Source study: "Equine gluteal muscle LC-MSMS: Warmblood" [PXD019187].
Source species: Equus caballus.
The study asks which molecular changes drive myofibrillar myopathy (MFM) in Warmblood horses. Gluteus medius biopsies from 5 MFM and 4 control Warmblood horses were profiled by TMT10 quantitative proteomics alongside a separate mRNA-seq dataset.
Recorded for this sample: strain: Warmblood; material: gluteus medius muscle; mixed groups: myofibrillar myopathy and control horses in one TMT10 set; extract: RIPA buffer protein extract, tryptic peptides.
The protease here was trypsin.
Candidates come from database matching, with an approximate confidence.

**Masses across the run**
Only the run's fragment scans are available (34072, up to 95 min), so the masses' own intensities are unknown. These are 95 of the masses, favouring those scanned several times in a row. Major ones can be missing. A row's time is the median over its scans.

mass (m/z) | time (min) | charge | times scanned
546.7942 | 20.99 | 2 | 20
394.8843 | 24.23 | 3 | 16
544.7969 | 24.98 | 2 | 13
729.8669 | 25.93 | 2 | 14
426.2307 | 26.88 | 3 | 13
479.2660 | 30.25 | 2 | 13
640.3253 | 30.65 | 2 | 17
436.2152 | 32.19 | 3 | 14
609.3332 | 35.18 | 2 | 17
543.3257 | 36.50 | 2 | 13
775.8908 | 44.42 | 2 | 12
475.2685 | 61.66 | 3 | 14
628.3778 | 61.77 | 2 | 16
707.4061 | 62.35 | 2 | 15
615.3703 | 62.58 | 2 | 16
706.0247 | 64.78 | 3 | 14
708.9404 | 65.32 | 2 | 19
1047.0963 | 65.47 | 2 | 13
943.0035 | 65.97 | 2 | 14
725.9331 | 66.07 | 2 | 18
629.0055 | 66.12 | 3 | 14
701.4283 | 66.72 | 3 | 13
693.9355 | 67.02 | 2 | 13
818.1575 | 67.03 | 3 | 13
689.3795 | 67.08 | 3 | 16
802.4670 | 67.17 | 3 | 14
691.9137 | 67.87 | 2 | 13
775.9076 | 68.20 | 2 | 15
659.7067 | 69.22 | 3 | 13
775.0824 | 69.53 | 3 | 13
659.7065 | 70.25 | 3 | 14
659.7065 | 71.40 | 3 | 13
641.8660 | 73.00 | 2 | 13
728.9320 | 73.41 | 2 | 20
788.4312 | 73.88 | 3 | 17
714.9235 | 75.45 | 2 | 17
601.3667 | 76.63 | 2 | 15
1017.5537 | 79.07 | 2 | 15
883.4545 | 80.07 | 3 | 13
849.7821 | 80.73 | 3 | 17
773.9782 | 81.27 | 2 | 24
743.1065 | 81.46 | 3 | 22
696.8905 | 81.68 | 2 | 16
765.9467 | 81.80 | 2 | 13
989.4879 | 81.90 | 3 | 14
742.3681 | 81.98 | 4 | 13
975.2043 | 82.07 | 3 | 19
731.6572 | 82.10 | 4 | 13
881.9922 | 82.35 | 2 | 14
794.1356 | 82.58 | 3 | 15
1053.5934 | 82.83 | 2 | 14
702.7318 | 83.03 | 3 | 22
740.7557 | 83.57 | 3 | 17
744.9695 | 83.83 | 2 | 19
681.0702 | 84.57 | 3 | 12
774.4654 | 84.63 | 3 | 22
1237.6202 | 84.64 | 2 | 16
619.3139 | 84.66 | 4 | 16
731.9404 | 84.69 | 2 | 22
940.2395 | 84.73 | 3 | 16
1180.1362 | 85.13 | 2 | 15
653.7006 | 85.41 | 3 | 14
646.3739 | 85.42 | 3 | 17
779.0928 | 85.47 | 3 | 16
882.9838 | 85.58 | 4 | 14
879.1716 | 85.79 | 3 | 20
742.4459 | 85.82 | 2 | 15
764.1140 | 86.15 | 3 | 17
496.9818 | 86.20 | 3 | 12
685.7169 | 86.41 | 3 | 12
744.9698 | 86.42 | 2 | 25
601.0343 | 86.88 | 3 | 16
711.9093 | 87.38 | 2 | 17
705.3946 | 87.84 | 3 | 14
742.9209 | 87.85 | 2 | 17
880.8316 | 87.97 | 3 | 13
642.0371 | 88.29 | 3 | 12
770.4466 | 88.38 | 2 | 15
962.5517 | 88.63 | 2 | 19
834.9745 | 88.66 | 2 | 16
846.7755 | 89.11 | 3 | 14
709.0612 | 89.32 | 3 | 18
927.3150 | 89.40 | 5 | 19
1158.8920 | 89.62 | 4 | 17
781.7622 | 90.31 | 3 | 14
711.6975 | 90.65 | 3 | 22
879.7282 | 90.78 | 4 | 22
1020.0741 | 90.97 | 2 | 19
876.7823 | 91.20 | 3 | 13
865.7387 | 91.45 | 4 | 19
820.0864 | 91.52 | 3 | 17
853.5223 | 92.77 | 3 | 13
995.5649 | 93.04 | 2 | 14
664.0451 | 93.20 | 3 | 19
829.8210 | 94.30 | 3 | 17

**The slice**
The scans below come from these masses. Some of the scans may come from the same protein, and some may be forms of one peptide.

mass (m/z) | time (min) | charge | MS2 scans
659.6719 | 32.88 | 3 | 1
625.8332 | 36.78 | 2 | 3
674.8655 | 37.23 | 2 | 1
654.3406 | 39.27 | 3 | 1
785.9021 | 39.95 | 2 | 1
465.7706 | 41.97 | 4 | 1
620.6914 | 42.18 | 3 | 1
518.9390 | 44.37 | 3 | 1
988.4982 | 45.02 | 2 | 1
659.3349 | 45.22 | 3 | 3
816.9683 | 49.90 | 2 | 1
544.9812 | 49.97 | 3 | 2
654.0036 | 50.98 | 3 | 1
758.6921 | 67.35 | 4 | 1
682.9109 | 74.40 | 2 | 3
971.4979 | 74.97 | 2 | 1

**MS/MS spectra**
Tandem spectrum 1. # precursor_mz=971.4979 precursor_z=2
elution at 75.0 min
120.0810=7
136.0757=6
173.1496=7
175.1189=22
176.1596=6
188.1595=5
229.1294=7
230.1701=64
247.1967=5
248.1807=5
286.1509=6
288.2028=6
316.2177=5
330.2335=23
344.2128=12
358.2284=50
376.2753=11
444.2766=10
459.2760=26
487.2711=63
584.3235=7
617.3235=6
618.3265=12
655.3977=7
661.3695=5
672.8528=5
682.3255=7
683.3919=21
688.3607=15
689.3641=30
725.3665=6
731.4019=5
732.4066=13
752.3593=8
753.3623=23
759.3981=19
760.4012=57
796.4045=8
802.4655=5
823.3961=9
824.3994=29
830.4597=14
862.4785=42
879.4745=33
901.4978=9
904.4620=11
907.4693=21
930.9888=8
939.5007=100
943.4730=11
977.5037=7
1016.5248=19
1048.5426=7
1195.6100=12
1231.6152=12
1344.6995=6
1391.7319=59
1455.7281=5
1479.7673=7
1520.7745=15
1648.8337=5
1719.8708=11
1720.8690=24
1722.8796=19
Candidate peptides:
* (+229.16)-QEPVFADTNLYM(+15.99)LR (prob. 0.99)
From: [histone H3]-lysine(4) N-trimethyltransferase (SMYD1, A0A3Q2I5T8)
Labelled peaks: 175.1189 y1 | 288.2028 y2 | 1455.7281 y12 | 358.2284 b1 | 487.2711 b2 | 584.3235 b3 | 683.3919 b4 | 830.4597 b5 | 901.4978 b6 | 1016.5248 b7 | 1231.6152 b9 | 1344.6995 b10 | 862.4785 y7-CH4SO | 977.5037 y8-CH4SO | 1048.5426 y9-CH4SO | 1195.6100 y10-CH4SO | 1391.7319 y12-CH4SO | 1520.7745 y13-CH4SO | 330.2335 a1 | 459.2760 a2 | 655.3977 a4 | 802.4655 a5 | 939.5007 parent-CH4SO 2+ | 120.0810 imm(F) | 136.0757 imm(Y) | 230.1701 whole tag

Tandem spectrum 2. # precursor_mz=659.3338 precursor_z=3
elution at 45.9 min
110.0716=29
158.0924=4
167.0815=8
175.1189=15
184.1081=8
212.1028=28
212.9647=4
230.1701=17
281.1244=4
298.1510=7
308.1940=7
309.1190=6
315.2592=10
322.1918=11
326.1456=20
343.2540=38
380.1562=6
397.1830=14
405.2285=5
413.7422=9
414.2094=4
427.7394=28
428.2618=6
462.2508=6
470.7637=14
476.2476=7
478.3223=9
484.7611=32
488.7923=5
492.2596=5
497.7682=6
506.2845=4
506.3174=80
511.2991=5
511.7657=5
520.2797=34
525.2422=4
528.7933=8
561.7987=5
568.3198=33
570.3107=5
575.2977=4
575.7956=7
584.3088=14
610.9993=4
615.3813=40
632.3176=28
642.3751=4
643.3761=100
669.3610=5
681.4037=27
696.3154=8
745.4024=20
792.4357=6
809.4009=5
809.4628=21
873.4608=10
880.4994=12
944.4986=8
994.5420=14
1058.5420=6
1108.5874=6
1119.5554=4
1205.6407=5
Candidate peptides:
* (+229.16)-LYHPNNAQLGM(+15.99)AVM(+15.99)R (prob. 0.99)
From: [histone H3]-lysine(4) N-trimethyltransferase (SMYD1, A0A3Q2I5T8)
Labelled peaks: 175.1189 y1 | 492.2596 y4 | 696.3154 y6 | 809.4009 y7 | 343.2540 b1 | 506.3174 b2 | 643.3761 b3 | 322.1918 b3 2+ | 427.7394 b5 2+ | 484.7611 b6 2+ | 520.2797 b7 2+ | 584.3088 b8 2+ | 669.3610 b10 2+ | 158.0924 y1-NH3 | 428.2618 y4-CH4SO | 632.3176 y6-CH4SO | 745.4024 y7-CH4SO | 873.4608 y8-CH4SO | 944.4986 y9-CH4SO | 1058.5420 y10-CH4SO | 476.2476 b6-NH3 2+ | 511.7657 b7-NH3 2+ | 575.2977 b8-H2O 2+ | 575.7956 b8-NH3 2+ | 315.2592 a1 | 478.3223 a2 | 615.3813 a3 | 184.1081 int(PN-CO) | 212.1028 int(PN) | 326.1456 int(PNN) | 397.1830 int(PNNA) | 525.2422 int(PNNAQ) | 110.0716 imm(H) | 230.1701 whole tag

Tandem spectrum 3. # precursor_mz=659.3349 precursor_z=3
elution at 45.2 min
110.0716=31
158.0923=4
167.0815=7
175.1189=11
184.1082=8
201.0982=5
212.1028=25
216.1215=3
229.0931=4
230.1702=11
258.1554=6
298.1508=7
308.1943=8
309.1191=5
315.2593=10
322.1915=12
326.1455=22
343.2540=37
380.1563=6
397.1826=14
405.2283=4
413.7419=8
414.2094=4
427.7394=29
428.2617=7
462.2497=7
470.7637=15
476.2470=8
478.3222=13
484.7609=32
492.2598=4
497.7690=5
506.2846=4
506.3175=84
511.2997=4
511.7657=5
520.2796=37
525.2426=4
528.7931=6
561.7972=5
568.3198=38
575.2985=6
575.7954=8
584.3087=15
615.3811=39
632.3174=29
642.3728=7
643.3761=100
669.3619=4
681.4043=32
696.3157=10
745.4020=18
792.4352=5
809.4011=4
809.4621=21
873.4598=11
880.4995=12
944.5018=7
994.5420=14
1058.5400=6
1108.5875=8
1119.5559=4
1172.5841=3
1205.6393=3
The same precursor as scan 2. Recurring here: that scan's b6 2+, b7 2+, b8 2+, b10 2+, y1, y4, y6 and y7.
Candidate peptides:
* (+229.16)-LYHPNNAQLGM(+15.99)AVM(+15.99)R (prob. 0.99)
From: [histone H3]-lysine(4) N-trimethyltransferase (SMYD1, A0A3Q2I5T8)
Labelled peaks: 175.1189 y1 | 492.2598 y4 | 696.3157 y6 | 809.4011 y7 | 343.2540 b1 | 506.3175 b2 | 643.3761 b3 | 322.1915 b3 2+ | 427.7394 b5 2+ | 484.7609 b6 2+ | 520.2796 b7 2+ | 584.3087 b8 2+ | 669.3619 b10 2+ | 158.0923 y1-NH3 | 258.1554 y2-CH4SO | 428.2617 y4-CH4SO | 632.3174 y6-CH4SO | 745.4020 y7-CH4SO | 873.4598 y8-CH4SO | 944.5018 y9-CH4SO | 1058.5400 y10-CH4SO | 1172.5841 y11-CH4SO | 476.2470 b6-NH3 2+ | 511.7657 b7-NH3 2+ | 575.2985 b8-H2O 2+ | 575.7954 b8-NH3 2+ | 315.2593 a1 | 478.3222 a2 | 615.3811 a3 | 184.1082 int(PN-CO) | 201.0982 int(NN-CO) | 212.1028 int(PN) | 229.0931 int(NN) | 326.1455 int(PNN) | 397.1826 int(PNNA) | 525.2426 int(PNNAQ) | 110.0716 imm(H) | 230.1702 whole tag

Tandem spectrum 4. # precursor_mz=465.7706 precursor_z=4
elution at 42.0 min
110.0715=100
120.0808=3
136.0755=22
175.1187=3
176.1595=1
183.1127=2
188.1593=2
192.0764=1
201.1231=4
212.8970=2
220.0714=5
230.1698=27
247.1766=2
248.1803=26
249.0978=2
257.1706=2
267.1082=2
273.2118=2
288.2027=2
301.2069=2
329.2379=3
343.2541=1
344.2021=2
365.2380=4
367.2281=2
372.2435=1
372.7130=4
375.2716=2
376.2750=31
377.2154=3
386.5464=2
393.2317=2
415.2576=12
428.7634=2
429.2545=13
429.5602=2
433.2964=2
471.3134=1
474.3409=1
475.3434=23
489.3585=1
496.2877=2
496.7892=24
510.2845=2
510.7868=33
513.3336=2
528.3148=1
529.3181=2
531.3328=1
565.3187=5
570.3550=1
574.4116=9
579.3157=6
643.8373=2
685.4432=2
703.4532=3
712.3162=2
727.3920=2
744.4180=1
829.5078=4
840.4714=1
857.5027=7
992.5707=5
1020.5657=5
Candidate peptides:
* (+229.16)-ARTEGLYHEVVK(+229.16) (prob. 0.99)
From: [histone H3]-lysine(4) N-trimethyltransferase (SMYD1, A0A3Q2I5T8)
Labelled peaks: 376.2750 y1 | 475.3434 y2 | 574.4116 y3 | 703.4532 y4 | 301.2069 b1 | 344.2021 b4 2+ | 744.4180 b5 | 372.7130 b5 2+ | 857.5027 b6 | 429.2545 b6 2+ | 1020.5657 b7 | 510.7868 b7 2+ | 579.3157 b8 2+ | 386.5464 b8 3+ | 643.8373 b9 2+ | 429.5602 b9 3+ | 685.4432 y4-H2O | 727.3920 b5-NH3 | 840.4714 b6-NH3 | 273.2118 a1 | 829.5078 a6 | 992.5707 a7 | 249.0978 int(HE-H2O) | 267.1082 int(HE) | 110.0715 imm(H) | 136.0755 imm(Y) | 230.1698 whole tag

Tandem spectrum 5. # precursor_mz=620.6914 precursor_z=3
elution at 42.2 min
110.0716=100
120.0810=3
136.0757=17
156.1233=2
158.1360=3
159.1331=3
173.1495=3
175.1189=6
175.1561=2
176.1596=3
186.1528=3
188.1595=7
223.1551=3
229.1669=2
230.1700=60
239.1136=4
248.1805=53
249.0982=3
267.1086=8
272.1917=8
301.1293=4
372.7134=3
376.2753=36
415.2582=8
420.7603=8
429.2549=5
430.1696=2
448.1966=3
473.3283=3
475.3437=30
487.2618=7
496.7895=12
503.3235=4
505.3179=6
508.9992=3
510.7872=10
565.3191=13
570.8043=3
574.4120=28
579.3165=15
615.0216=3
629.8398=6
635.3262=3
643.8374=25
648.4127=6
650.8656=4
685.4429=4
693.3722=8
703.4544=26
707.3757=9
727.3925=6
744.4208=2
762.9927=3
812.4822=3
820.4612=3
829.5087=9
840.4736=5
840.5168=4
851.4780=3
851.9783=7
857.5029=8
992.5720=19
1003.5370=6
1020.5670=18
Same neutral mass as scan 4, at another charge and at about the same time. Recurring here: that scan's b7, b7 2+, b8 2+, b9 2+, y1, y2, y3 and y4.
Candidate peptides:
* (+229.16)-ARTEGLYHEVVK(+229.16) (prob. 0.99)
From: [histone H3]-lysine(4) N-trimethyltransferase (SMYD1, A0A3Q2I5T8)
Labelled peaks: 376.2753 y1 | 475.3437 y2 | 574.4120 y3 | 703.4544 y4 | 840.5168 y5 | 420.7603 y5 2+ | 744.4208 b5 | 372.7134 b5 2+ | 857.5029 b6 | 429.2549 b6 2+ | 1020.5670 b7 | 510.7872 b7 2+ | 579.3165 b8 2+ | 643.8374 b9 2+ | 693.3722 b10 2+ | 685.4429 y4-H2O | 727.3925 b5-NH3 | 840.4736 b6-NH3 | 1003.5370 b7-NH3 | 570.8043 b8-NH3 2+ | 635.3262 b9-NH3 2+ | 829.5087 a6 | 992.5720 a7 | 615.0216 parent-NH3 3+ | 239.1136 int(HE-CO) | 249.0982 int(HE-H2O) | 267.1086 int(HE) | 301.1293 int(YH) | 430.1696 int(YHE) | 110.0716 imm(H) | 136.0757 imm(Y) | 230.1700 whole tag

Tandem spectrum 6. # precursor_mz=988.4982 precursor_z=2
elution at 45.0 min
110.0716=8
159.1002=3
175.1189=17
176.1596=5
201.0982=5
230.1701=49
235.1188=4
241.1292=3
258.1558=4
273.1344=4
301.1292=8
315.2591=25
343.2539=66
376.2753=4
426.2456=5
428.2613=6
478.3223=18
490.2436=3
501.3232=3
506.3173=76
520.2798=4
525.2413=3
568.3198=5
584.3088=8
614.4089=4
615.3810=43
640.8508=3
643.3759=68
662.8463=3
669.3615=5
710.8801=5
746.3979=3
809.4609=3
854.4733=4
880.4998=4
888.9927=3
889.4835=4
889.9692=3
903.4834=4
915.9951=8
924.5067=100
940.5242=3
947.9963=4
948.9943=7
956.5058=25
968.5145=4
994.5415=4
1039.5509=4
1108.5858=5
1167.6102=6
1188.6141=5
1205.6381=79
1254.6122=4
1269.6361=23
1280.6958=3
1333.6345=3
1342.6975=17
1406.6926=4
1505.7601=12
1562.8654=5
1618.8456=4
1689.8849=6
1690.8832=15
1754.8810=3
Same neutral mass as scan 3, in a different charge state and at about the same time. Recurring here: scan 3's b1, b2, b3, b7 2+, b8 2+, b10 2+ and y1.
Candidate peptides:
* (+229.16)-LYHPNNAQLGM(+15.99)AVM(+15.99)R (prob. 0.99)
From: [histone H3]-lysine(4) N-trimethyltransferase (SMYD1, A0A3Q2I5T8)
Labelled peaks: 175.1189 y1 | 1333.6345 y12 | 343.2539 b1 | 506.3173 b2 | 643.3759 b3 | 854.4733 b5 | 968.5145 b6 | 1039.5509 b7 | 520.2798 b7 2+ | 1167.6102 b8 | 584.3088 b8 2+ | 1280.6958 b9 | 640.8508 b9 2+ | 669.3615 b10 2+ | 258.1558 y2-CH4SO | 428.2613 y4-CH4SO | 1269.6361 y12-CH4SO | 1406.6926 y13-CH4SO | 315.2591 a1 | 478.3223 a2 | 615.3810 a3 | 940.5242 a6 | 956.5058 parent-CH4SO 2+ | 235.1188 int(HP) | 273.1344 int(YH-CO) | 301.1292 int(YH) | 525.2413 int(PNNAQ) | 110.0716 imm(H) | 230.1701 whole tag

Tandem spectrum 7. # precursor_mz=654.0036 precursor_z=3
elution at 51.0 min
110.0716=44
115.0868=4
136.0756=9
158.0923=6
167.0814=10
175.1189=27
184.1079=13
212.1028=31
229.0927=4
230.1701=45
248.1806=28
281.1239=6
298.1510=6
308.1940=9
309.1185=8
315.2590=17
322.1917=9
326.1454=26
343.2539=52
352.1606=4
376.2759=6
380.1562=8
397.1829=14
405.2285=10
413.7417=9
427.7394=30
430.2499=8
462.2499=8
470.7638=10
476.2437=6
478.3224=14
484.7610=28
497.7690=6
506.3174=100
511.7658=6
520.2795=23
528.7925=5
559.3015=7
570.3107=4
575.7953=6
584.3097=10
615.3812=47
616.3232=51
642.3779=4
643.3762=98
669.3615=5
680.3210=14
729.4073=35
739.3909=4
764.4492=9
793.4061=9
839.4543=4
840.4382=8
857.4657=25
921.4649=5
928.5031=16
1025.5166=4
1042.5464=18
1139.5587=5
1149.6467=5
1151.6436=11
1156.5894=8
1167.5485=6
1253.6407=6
Relative to scan 2, this peptide measures about 15.99 Da lighter. Recurring here: that scan's b3, b3 2+, b5 2+, b6 2+, b7 2+, b8 2+, b10 2+ and y1. Shifted by that mass: that scan's y6 to 680.3210, y7 to 793.4061.
Candidate peptides:
* (+229.16)-LYHPNNAQLGM(+15.99)AVMR (prob. 0.95)
From: [histone H3]-lysine(4) N-trimethyltransferase (SMYD1, A0A3Q2I5T8)
Labelled peaks: 175.1189 y1 | 405.2285 y3 | 680.3210 y6 | 793.4061 y7 | 921.4649 y8 | 343.2539 b1 | 506.3174 b2 | 643.3762 b3 | 322.1917 b3 2+ | 427.7394 b5 2+ | 484.7610 b6 2+ | 520.2795 b7 2+ | 584.3097 b8 2+ | 669.3615 b10 2+ | 158.0923 y1-NH3 | 559.3015 y5-CH4SO | 616.3232 y6-CH4SO | 729.4073 y7-CH4SO | 857.4657 y8-CH4SO | 928.5031 y9-CH4SO | 1042.5464 y10-CH4SO | 1156.5894 y11-CH4SO | 1253.6407 y12-CH4SO | 476.2437 b6-NH3 2+ | 511.7658 b7-NH3 2+ | 575.7953 b8-NH3 2+ | 315.2590 a1 | 478.3224 a2 | 615.3812 a3 | 184.1079 int(PN-CO) | 212.1028 int(PN) | 229.0927 int(NN) | 326.1454 int(PNN) | 397.1829 int(PNNA) | 110.0716 imm(H) | 136.0756 imm(Y) | 230.1701 whole tag

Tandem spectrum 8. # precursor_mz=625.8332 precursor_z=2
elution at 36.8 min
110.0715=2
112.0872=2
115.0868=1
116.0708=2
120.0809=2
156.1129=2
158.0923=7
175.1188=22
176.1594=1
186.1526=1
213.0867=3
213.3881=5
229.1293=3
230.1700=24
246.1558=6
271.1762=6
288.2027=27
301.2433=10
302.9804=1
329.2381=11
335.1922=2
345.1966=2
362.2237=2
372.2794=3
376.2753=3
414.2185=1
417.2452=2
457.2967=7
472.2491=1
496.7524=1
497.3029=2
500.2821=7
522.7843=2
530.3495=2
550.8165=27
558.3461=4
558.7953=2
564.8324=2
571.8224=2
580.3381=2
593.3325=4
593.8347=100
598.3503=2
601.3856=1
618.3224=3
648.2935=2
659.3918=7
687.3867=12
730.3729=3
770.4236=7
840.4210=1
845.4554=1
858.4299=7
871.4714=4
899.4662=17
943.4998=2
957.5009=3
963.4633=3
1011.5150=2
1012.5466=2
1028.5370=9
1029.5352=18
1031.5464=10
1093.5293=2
Candidate peptides:
* (+229.16)-VQTEM(+15.99)ELR (prob. 0.99)
From: [histone H3]-lysine(4) N-trimethyltransferase (SMYD1, A0A3Q2I5T8)
Labelled peaks: 175.1188 y1 | 288.2027 y2 | 417.2452 y3 | 329.2381 b1 | 457.2967 b2 | 558.3461 b3 | 687.3867 b4 | 963.4633 b6 | 158.0923 y1-NH3 | 271.1762 y2-NH3 | 500.2821 y4-CH4SO | 730.3729 y6-CH4SO | 858.4299 y7-CH4SO | 770.4236 b5-CH4SO | 899.4662 b6-CH4SO | 1012.5466 b7-CH4SO | 301.2433 a1 | 530.3495 a3 | 659.3918 a4 | 593.8347 parent-CH4SO 2+ | 112.0872 imm(R-NH3) | 230.1700 whole tag

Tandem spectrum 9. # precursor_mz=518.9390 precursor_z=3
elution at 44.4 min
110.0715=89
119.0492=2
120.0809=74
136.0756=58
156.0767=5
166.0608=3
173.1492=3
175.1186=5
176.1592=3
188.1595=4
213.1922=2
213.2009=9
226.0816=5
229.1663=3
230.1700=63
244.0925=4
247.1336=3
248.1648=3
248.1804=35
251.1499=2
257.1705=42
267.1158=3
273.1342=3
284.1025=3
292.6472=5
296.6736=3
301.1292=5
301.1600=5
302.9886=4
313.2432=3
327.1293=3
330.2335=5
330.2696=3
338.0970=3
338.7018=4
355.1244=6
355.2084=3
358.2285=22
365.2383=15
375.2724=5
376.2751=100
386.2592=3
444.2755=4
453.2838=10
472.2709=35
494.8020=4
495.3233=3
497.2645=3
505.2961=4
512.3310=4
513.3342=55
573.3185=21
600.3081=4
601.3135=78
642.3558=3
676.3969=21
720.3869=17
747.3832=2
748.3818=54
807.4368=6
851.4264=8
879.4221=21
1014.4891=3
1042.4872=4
Candidate peptides:
* (+229.16)-QNEFMYHK(+229.16) (prob. 0.99)
From: [histone H3]-lysine(4) N-trimethyltransferase (SMYD1, A0A3Q2I5T8)
Labelled peaks: 376.2751 y1 | 513.3342 y2 | 257.1705 y2 2+ | 676.3969 y3 | 338.7018 y3 2+ | 807.4368 y4 | 358.2285 b1 | 472.2709 b2 | 601.3135 b3 | 748.3818 b4 | 879.4221 b5 | 1042.4872 b6 | 495.3233 y2-H2O | 330.2335 a1 | 444.2755 a2 | 573.3185 a3 | 720.3869 a4 | 851.4264 a5 | 1014.4891 a6 | 226.0816 int(NE-H2O) | 244.0925 int(NE) | 273.1342 int(YH-CO) | 301.1292 int(YH) | 110.0715 imm(H) | 120.0809 imm(F) | 136.0756 imm(Y) | 230.1700 whole tag

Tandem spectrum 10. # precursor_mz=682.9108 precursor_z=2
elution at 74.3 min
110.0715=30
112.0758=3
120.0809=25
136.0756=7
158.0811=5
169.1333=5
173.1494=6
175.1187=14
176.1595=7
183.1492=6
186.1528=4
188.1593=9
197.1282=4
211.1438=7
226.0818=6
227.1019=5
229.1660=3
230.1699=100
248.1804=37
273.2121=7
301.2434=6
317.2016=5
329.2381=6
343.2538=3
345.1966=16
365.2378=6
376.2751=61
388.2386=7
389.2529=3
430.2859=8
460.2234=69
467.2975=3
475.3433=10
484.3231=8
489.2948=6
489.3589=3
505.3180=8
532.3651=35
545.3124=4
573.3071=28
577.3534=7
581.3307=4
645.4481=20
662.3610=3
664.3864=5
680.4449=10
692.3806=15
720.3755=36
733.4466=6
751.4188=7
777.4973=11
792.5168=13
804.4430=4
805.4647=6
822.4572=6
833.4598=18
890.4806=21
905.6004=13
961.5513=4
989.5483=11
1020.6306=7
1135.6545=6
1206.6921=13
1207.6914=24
Candidate peptides:
* (+229.16)-DDLFLGVK(+229.16) (prob. 0.99)
From: [histone H3]-lysine(4) N-trimethyltransferase (SMYD1, A0A3Q2I5T8)
Labelled peaks: 376.2751 y1 | 475.3433 y2 | 532.3651 y3 | 645.4481 y4 | 792.5168 y5 | 905.6004 y6 | 1020.6306 y7 | 345.1966 b1 | 460.2234 b2 | 573.3071 b3 | 720.3755 b4 | 833.4598 b5 | 890.4806 b6 | 989.5483 b7 | 317.2016 a1 | 545.3124 a3 | 692.3806 a4 | 805.4647 a5 | 961.5513 a7 | 120.0809 imm(F) | 230.1699 whole tag

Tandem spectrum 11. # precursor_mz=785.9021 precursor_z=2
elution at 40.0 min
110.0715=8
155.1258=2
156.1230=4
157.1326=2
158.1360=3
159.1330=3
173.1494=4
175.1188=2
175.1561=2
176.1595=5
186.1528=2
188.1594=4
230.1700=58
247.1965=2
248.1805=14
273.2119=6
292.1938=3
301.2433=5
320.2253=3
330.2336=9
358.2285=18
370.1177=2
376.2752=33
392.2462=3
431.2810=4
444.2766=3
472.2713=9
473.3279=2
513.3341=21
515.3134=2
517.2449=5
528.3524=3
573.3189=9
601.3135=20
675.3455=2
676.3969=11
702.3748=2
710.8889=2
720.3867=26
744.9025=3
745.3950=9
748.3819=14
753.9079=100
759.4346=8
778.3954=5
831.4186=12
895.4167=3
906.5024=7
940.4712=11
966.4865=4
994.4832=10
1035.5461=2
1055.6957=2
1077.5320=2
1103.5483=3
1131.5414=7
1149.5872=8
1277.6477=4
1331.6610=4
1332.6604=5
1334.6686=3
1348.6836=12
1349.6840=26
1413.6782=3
Against scan 9, the neutral mass is about 15.99 Da heavier. The peaks in common include that scan's b1, b2, b3, b4, y1, y2 and y3. Shifted by that mass: scan 9's b5 to 895.4167.
Candidate peptides:
* (+229.16)-QNEFM(+15.99)YHK(+229.16) (prob. 0.99)
From: [histone H3]-lysine(4) N-trimethyltransferase (SMYD1, A0A3Q2I5T8)
Labelled peaks: 376.2752 y1 | 513.3341 y2 | 676.3969 y3 | 358.2285 b1 | 472.2713 b2 | 601.3135 b3 | 748.3819 b4 | 895.4167 b5 | 759.4346 y4-CH4SO | 906.5024 y5-CH4SO | 1035.5461 y6-CH4SO | 1149.5872 y7-CH4SO | 831.4186 b5-CH4SO | 994.4832 b6-CH4SO | 1131.5414 b7-CH4SO | 330.2336 a1 | 444.2766 a2 | 573.3189 a3 | 720.3867 a4 | 753.9079 parent-CH4SO 2+ | 110.0715 imm(H) | 230.1700 whole tag

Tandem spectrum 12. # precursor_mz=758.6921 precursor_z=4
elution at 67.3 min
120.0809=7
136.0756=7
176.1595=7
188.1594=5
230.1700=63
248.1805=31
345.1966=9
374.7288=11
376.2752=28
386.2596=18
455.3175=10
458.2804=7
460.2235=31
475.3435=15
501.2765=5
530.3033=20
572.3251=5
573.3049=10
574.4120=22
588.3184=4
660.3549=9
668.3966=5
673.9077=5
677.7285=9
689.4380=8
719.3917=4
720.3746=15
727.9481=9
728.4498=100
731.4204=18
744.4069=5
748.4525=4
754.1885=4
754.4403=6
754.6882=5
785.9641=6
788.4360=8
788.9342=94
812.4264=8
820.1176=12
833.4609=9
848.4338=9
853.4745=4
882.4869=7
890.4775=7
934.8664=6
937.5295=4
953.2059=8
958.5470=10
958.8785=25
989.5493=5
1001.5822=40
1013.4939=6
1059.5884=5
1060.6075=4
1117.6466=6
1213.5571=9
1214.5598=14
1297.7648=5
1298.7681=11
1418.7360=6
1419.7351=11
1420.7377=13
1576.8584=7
Compared with scan 10, this peptide measures about 1666.93 Da heavier. Shared peaks include scan 10's b2, b3, b4, b5, b6, b7, y1 and y2.
Candidate peptides:
* (+229.16)-DDLFLGVK(+229.16)DDPK(+229.16)PSQDVVK(+229.16) (prob. 0.99)
From: [histone H3]-lysine(4) N-trimethyltransferase (SMYD1, A0A3Q2I5T8)
Labelled peaks: 376.2752 y1 | 475.3435 y2 | 574.4120 y3 | 689.4380 y4 | 1001.5822 y7 | 728.4498 y9 2+ | 785.9641 y10 2+ | 345.1966 b1 | 460.2235 b2 | 573.3049 b3 | 720.3746 b4 | 833.4609 b5 | 890.4775 b6 | 989.5493 b7 | 673.9077 b8 2+ | 731.4204 b9 2+ | 1576.8584 b10 | 788.9342 b10 2+ | 677.7285 b12 3+ | 820.1176 b16 3+ | 754.1885 parent-H2O 4+ | 754.4403 parent-NH3 4+ | 455.3175 int(PK(+229.16)) | 588.3184 int(K(+229.16)DD) | 882.4869 int(PK(+229.16)PSQD) | 120.0809 imm(F) | 230.1700 whole tag | 754.6882 parent-NH3 4+ 13C

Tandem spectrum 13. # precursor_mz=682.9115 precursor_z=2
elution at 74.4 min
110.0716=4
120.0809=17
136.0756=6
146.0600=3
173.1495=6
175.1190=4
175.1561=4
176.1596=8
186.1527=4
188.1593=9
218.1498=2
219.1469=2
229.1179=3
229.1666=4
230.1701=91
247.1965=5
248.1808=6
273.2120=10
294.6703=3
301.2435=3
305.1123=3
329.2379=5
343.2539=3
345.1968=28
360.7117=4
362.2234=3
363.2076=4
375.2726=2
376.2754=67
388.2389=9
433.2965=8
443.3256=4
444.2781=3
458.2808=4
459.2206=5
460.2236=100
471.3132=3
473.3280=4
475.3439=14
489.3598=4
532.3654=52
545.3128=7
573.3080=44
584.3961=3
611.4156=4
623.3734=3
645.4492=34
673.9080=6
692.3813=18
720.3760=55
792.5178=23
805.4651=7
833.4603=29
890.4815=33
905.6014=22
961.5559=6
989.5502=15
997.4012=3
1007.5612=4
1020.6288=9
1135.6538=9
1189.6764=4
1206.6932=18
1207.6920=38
The same precursor as scan 10 and at about the same time. Shared peaks include scan 10's b7, y1, y2, y3, y4, y5, y6 and y7.
Candidate peptides:
* (+229.16)-DDLFLGVK(+229.16) (prob. 0.99)
From: [histone H3]-lysine(4) N-trimethyltransferase (SMYD1, A0A3Q2I5T8)
Labelled peaks: 376.2754 y1 | 475.3439 y2 | 532.3654 y3 | 645.4492 y4 | 792.5178 y5 | 905.6014 y6 | 1020.6288 y7 | 345.1968 b1 | 460.2236 b2 | 573.3080 b3 | 720.3760 b4 | 833.4603 b5 | 890.4815 b6 | 989.5502 b7 | 545.3128 a3 | 692.3813 a4 | 805.4651 a5 | 961.5559 a7 | 673.9080 parent-H2O 2+ | 229.1179 int(DL) | 120.0809 imm(F) | 230.1701 whole tag

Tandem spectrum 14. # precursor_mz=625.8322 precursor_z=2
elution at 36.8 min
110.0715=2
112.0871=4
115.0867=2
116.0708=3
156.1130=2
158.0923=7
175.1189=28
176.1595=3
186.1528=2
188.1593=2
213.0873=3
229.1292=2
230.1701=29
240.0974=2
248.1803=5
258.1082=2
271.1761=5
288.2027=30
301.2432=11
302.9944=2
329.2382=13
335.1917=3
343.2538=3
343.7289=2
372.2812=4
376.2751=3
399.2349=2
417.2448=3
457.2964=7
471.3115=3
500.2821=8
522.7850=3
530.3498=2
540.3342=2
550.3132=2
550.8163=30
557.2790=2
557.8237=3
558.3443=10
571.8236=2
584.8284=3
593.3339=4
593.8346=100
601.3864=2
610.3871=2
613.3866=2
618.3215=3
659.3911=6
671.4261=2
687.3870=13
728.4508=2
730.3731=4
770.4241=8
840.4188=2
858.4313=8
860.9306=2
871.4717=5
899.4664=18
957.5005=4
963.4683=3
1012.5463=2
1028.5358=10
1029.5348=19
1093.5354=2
Same precursor as scan 8 and at about the same time. Shared peaks include scan 8's b1, b2, b3, b4, b6, y1, y2 and y3.
Candidate peptides:
* (+229.16)-VQTEM(+15.99)ELR (prob. 0.99)
From: [histone H3]-lysine(4) N-trimethyltransferase (SMYD1, A0A3Q2I5T8)
Labelled peaks: 175.1189 y1 | 288.2027 y2 | 417.2448 y3 | 329.2382 b1 | 457.2964 b2 | 558.3443 b3 | 687.3870 b4 | 963.4683 b6 | 158.0923 y1-NH3 | 271.1761 y2-NH3 | 399.2349 y3-H2O | 500.2821 y4-CH4SO | 730.3731 y6-CH4SO | 858.4313 y7-CH4SO | 540.3342 b3-H2O | 770.4241 b5-CH4SO | 899.4664 b6-CH4SO | 1012.5463 b7-CH4SO | 301.2432 a1 | 530.3498 a3 | 659.3911 a4 | 593.8346 parent-CH4SO 2+ | 112.0871 imm(R-NH3) | 230.1701 whole tag

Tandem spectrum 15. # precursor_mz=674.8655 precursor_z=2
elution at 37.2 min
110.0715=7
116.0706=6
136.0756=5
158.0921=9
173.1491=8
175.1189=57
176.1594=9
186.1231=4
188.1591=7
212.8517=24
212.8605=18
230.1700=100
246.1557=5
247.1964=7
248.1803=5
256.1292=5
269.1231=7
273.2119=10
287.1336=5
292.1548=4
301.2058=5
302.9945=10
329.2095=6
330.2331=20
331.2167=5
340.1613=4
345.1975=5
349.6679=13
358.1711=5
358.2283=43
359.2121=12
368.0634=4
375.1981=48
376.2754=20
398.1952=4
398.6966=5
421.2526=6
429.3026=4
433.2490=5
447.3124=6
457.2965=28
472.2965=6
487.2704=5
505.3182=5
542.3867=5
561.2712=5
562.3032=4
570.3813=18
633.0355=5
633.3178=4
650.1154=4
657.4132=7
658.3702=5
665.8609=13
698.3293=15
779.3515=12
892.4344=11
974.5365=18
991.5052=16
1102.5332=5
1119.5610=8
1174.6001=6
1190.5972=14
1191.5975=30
Candidate peptides:
* (+229.16)-QVISTTDAER (prob. 0.99)
From: Phosphoacetylglucosamine mutase (PGM3, A0A9L0T763)
Labelled peaks: 175.1189 y1 | 375.1981 y3 | 779.3515 y7 | 892.4344 y8 | 991.5052 y9 | 358.2283 b1 | 457.2965 b2 | 570.3813 b3 | 657.4132 b4 | 974.5365 b7 | 158.0921 y1-NH3 | 287.1336 y2-NH3 | 358.1711 y3-NH3 | 330.2331 a1 | 429.3026 a2 | 542.3867 a3 | 665.8609 parent-H2O 2+ | 230.1700 whole tag

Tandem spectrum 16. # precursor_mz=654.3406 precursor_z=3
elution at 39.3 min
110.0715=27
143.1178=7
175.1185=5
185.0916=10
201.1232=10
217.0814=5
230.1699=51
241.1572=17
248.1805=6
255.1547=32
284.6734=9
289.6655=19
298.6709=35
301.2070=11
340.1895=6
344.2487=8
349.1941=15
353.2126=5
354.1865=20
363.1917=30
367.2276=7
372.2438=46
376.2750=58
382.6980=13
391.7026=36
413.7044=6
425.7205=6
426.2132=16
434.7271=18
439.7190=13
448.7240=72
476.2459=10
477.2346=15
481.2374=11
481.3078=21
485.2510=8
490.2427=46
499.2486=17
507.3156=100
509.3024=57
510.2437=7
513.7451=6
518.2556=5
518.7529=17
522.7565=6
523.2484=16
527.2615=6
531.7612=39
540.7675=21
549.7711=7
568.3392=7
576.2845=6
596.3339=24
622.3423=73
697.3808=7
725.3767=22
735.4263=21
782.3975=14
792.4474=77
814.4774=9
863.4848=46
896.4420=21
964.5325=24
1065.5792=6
Candidate peptides:
* (+229.16)-AAHSEGNTTAGLDMK(+229.16) (prob. 0.99)
From: T-complex protein 1 subunit beta (CCT2, A0A3Q2GXR2)
Labelled peaks: 376.2750 y1 | 507.3156 y2 | 622.3423 y3 | 735.4263 y4 | 792.4474 y5 | 863.4848 y6 | 964.5325 y7 | 1065.5792 y8 | 301.2070 b1 | 372.2438 b2 | 509.3024 b3 | 255.1547 b3 2+ | 596.3339 b4 | 298.6709 b4 2+ | 725.3767 b5 | 363.1917 b5 2+ | 782.3975 b6 | 391.7026 b6 2+ | 896.4420 b7 | 448.7240 b7 2+ | 499.2486 b8 2+ | 549.7711 b9 2+ | 289.6655 b4-H2O 2+ | 354.1865 b5-H2O 2+ | 382.6980 b6-H2O 2+ | 439.7190 b7-H2O 2+ | 490.2427 b8-H2O 2+ | 540.7675 b9-H2O 2+ | 576.2845 b10-H2O 2+ | 344.2487 a2 | 481.3078 a3 | 568.3392 a4 | 697.3808 a5 | 217.0814 int(SE) | 110.0715 imm(H) | 230.1699 whole tag

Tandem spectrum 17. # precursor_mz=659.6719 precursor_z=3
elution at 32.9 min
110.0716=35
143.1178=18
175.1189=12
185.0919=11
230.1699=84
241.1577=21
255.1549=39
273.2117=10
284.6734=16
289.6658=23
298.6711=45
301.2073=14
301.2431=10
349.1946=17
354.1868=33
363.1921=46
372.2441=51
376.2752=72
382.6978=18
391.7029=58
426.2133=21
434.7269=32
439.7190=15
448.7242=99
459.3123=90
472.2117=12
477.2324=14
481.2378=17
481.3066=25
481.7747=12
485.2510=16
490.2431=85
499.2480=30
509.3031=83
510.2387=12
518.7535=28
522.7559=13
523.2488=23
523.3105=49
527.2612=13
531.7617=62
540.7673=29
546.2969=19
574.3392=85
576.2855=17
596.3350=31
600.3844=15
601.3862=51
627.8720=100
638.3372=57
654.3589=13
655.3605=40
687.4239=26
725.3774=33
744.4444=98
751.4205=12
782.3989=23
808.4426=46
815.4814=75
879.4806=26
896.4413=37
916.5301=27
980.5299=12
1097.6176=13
Compared with scan 16, the neutral mass is about 15.99 Da heavier. Recurring here: scan 16's b5, b5 2+, b6, b6 2+, b7, b7 2+, b8 2+ and y1. Moved by the same mass: that scan's y2 to 523.3105, y3 to 638.3372, y4 to 751.4205, y5 to 808.4426, y6 to 879.4806.
Candidate peptides:
* (+229.16)-AAHSEGNTTAGLDM(+15.99)K(+229.16) (prob. 0.99)
From: T-complex protein 1 subunit beta (CCT2, A0A3Q2GXR2)
Labelled peaks: 376.2752 y1 | 523.3105 y2 | 638.3372 y3 | 751.4205 y4 | 808.4426 y5 | 879.4806 y6 | 980.5299 y7 | 301.2073 b1 | 372.2441 b2 | 509.3031 b3 | 255.1549 b3 2+ | 596.3350 b4 | 298.6711 b4 2+ | 725.3774 b5 | 363.1921 b5 2+ | 782.3989 b6 | 391.7029 b6 2+ | 896.4413 b7 | 448.7242 b7 2+ | 499.2480 b8 2+ | 459.3123 y2-CH4SO | 574.3392 y3-CH4SO | 687.4239 y4-CH4SO | 744.4444 y5-CH4SO | 815.4814 y6-CH4SO | 916.5301 y7-CH4SO | 289.6658 b4-H2O 2+ | 354.1868 b5-H2O 2+ | 382.6978 b6-H2O 2+ | 439.7190 b7-H2O 2+ | 490.2431 b8-H2O 2+ | 540.7673 b9-H2O 2+ | 576.2855 b10-H2O 2+ | 273.2117 a1 | 481.3066 a3 | 110.0716 imm(H) | 230.1699 whole tag

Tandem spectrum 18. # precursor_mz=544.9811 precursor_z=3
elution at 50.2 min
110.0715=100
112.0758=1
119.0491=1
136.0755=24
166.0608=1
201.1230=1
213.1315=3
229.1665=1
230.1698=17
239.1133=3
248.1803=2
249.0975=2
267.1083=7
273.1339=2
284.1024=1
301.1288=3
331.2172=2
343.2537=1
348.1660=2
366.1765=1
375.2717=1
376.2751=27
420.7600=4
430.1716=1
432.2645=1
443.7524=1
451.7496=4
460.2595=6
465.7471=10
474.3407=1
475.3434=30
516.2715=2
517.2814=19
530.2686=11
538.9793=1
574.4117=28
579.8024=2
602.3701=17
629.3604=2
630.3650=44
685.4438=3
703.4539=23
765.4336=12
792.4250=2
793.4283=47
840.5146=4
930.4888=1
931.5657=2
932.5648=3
Relative to scan 5, this peptide measures about 227.13 Da lighter. Shared peaks include scan 5's y1, y2, y3, y4, y5 and y5 2+. Moved by the same mass, divided by the ion's charge: scan 5's b5 to 517.2814 (b3 here), b6 to 630.3650 (b4 here), b7 to 793.4283 (b5 here), b8 2+ to 465.7471 (b6 2+ here), b9 2+ to 530.2686 (b7 2+ here).
Candidate peptides:
* (+229.16)-TEGLYHEVVK(+229.16) (prob. 0.99)
From: [histone H3]-lysine(4) N-trimethyltransferase (SMYD1, A0A3Q2I5T8)
Labelled peaks: 376.2751 y1 | 475.3434 y2 | 574.4117 y3 | 703.4539 y4 | 840.5146 y5 | 420.7600 y5 2+ | 331.2172 b1 | 460.2595 b2 | 517.2814 b3 | 630.3650 b4 | 793.4283 b5 | 930.4888 b6 | 465.7471 b6 2+ | 530.2686 b7 2+ | 579.8024 b8 2+ | 685.4438 y4-H2O | 432.2645 a2 | 602.3701 a4 | 765.4336 a5 | 538.9793 parent-H2O 3+ | 239.1133 int(HE-CO) | 249.0975 int(HE-H2O) | 267.1083 int(HE) | 273.1339 int(YH-CO) | 301.1288 int(YH) | 348.1660 int(HEV-H2O) | 366.1765 int(HEV) | 430.1716 int(YHE) | 110.0715 imm(H) | 136.0755 imm(Y) | 230.1698 whole tag

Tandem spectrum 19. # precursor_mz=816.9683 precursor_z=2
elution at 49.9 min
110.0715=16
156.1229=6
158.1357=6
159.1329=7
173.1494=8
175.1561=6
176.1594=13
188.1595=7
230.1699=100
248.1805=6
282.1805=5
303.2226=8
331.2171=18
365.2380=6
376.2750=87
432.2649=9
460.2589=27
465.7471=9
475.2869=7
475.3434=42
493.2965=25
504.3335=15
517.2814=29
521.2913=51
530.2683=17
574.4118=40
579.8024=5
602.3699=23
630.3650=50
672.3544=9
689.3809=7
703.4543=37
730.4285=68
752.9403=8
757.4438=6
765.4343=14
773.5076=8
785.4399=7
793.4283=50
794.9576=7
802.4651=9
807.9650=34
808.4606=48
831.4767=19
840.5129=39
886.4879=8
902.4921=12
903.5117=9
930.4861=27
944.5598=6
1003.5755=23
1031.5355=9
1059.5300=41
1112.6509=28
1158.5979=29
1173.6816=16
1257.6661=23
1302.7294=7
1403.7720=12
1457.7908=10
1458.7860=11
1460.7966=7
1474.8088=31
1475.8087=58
The same neutral mass as scan 18, at another charge and at about the same time. Shared peaks include that scan's b6 2+, b7 2+, b8 2+, y1, y2, y3, y4 and y5.
Candidate peptides:
* (+229.16)-TEGLYHEVVK(+229.16) (prob. 0.99)
From: [histone H3]-lysine(4) N-trimethyltransferase (SMYD1, A0A3Q2I5T8)
Labelled peaks: 376.2750 y1 | 475.3434 y2 | 574.4118 y3 | 703.4543 y4 | 840.5129 y5 | 1003.5755 y6 | 1173.6816 y8 | 1302.7294 y9 | 331.2171 b1 | 460.2589 b2 | 517.2814 b3 | 630.3650 b4 | 793.4283 b5 | 930.4861 b6 | 465.7471 b6 2+ | 1059.5300 b7 | 530.2683 b7 2+ | 1158.5979 b8 | 579.8024 b8 2+ | 1257.6661 b9 | 303.2226 a1 | 432.2649 a2 | 602.3699 a4 | 765.4343 a5 | 902.4921 a6 | 1031.5355 a7 | 807.9650 parent-H2O 2+ | 808.4606 parent-NH3 2+ | 110.0715 imm(H) | 230.1699 whole tag

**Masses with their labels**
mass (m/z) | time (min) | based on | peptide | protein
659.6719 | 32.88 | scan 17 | (+229.16)-AAHSEGNTTAGLDM(+15.99)K(+229.16) | CCT2
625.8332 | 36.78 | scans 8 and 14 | (+229.16)-VQTEM(+15.99)ELR | SMYD1
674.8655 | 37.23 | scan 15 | (+229.16)-QVISTTDAER | PGM3
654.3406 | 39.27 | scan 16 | (+229.16)-AAHSEGNTTAGLDMK(+229.16) | CCT2
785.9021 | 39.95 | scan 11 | (+229.16)-QNEFM(+15.99)YHK(+229.16) | SMYD1
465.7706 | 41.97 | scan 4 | (+229.16)-ARTEGLYHEVVK(+229.16) | SMYD1
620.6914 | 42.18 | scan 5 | (+229.16)-ARTEGLYHEVVK(+229.16) | SMYD1
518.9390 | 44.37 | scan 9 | (+229.16)-QNEFMYHK(+229.16) | SMYD1
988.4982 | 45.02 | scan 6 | (+229.16)-LYHPNNAQLGM(+15.99)AVM(+15.99)R | SMYD1
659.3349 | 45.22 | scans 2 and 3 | (+229.16)-LYHPNNAQLGM(+15.99)AVM(+15.99)R | SMYD1
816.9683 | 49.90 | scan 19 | (+229.16)-TEGLYHEVVK(+229.16) | SMYD1
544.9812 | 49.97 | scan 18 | (+229.16)-TEGLYHEVVK(+229.16) | SMYD1
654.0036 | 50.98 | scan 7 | (+229.16)-LYHPNNAQLGM(+15.99)AVMR | SMYD1
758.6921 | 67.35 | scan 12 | (+229.16)-DDLFLGVK(+229.16)DDPK(+229.16)PSQDVVK(+229.16) | SMYD1
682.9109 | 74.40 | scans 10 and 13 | (+229.16)-DDLFLGVK(+229.16) | SMYD1
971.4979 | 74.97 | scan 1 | (+229.16)-QEPVFADTNLYM(+15.99)LR | SMYD1

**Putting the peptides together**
- Scans 1, 2, 3, 4, 5, 6, 7, 8, 9, 10, 11, 12, 13, 14, 18 and 19: 8 peptides of [histone H3]-lysine(4) N-trimethyltransferase (SMYD1, A0A3Q2I5T8). These scans cover residues 346-364, 380-391, 400-413, 445-459, 503-510 and 514-521 of its 551 residues.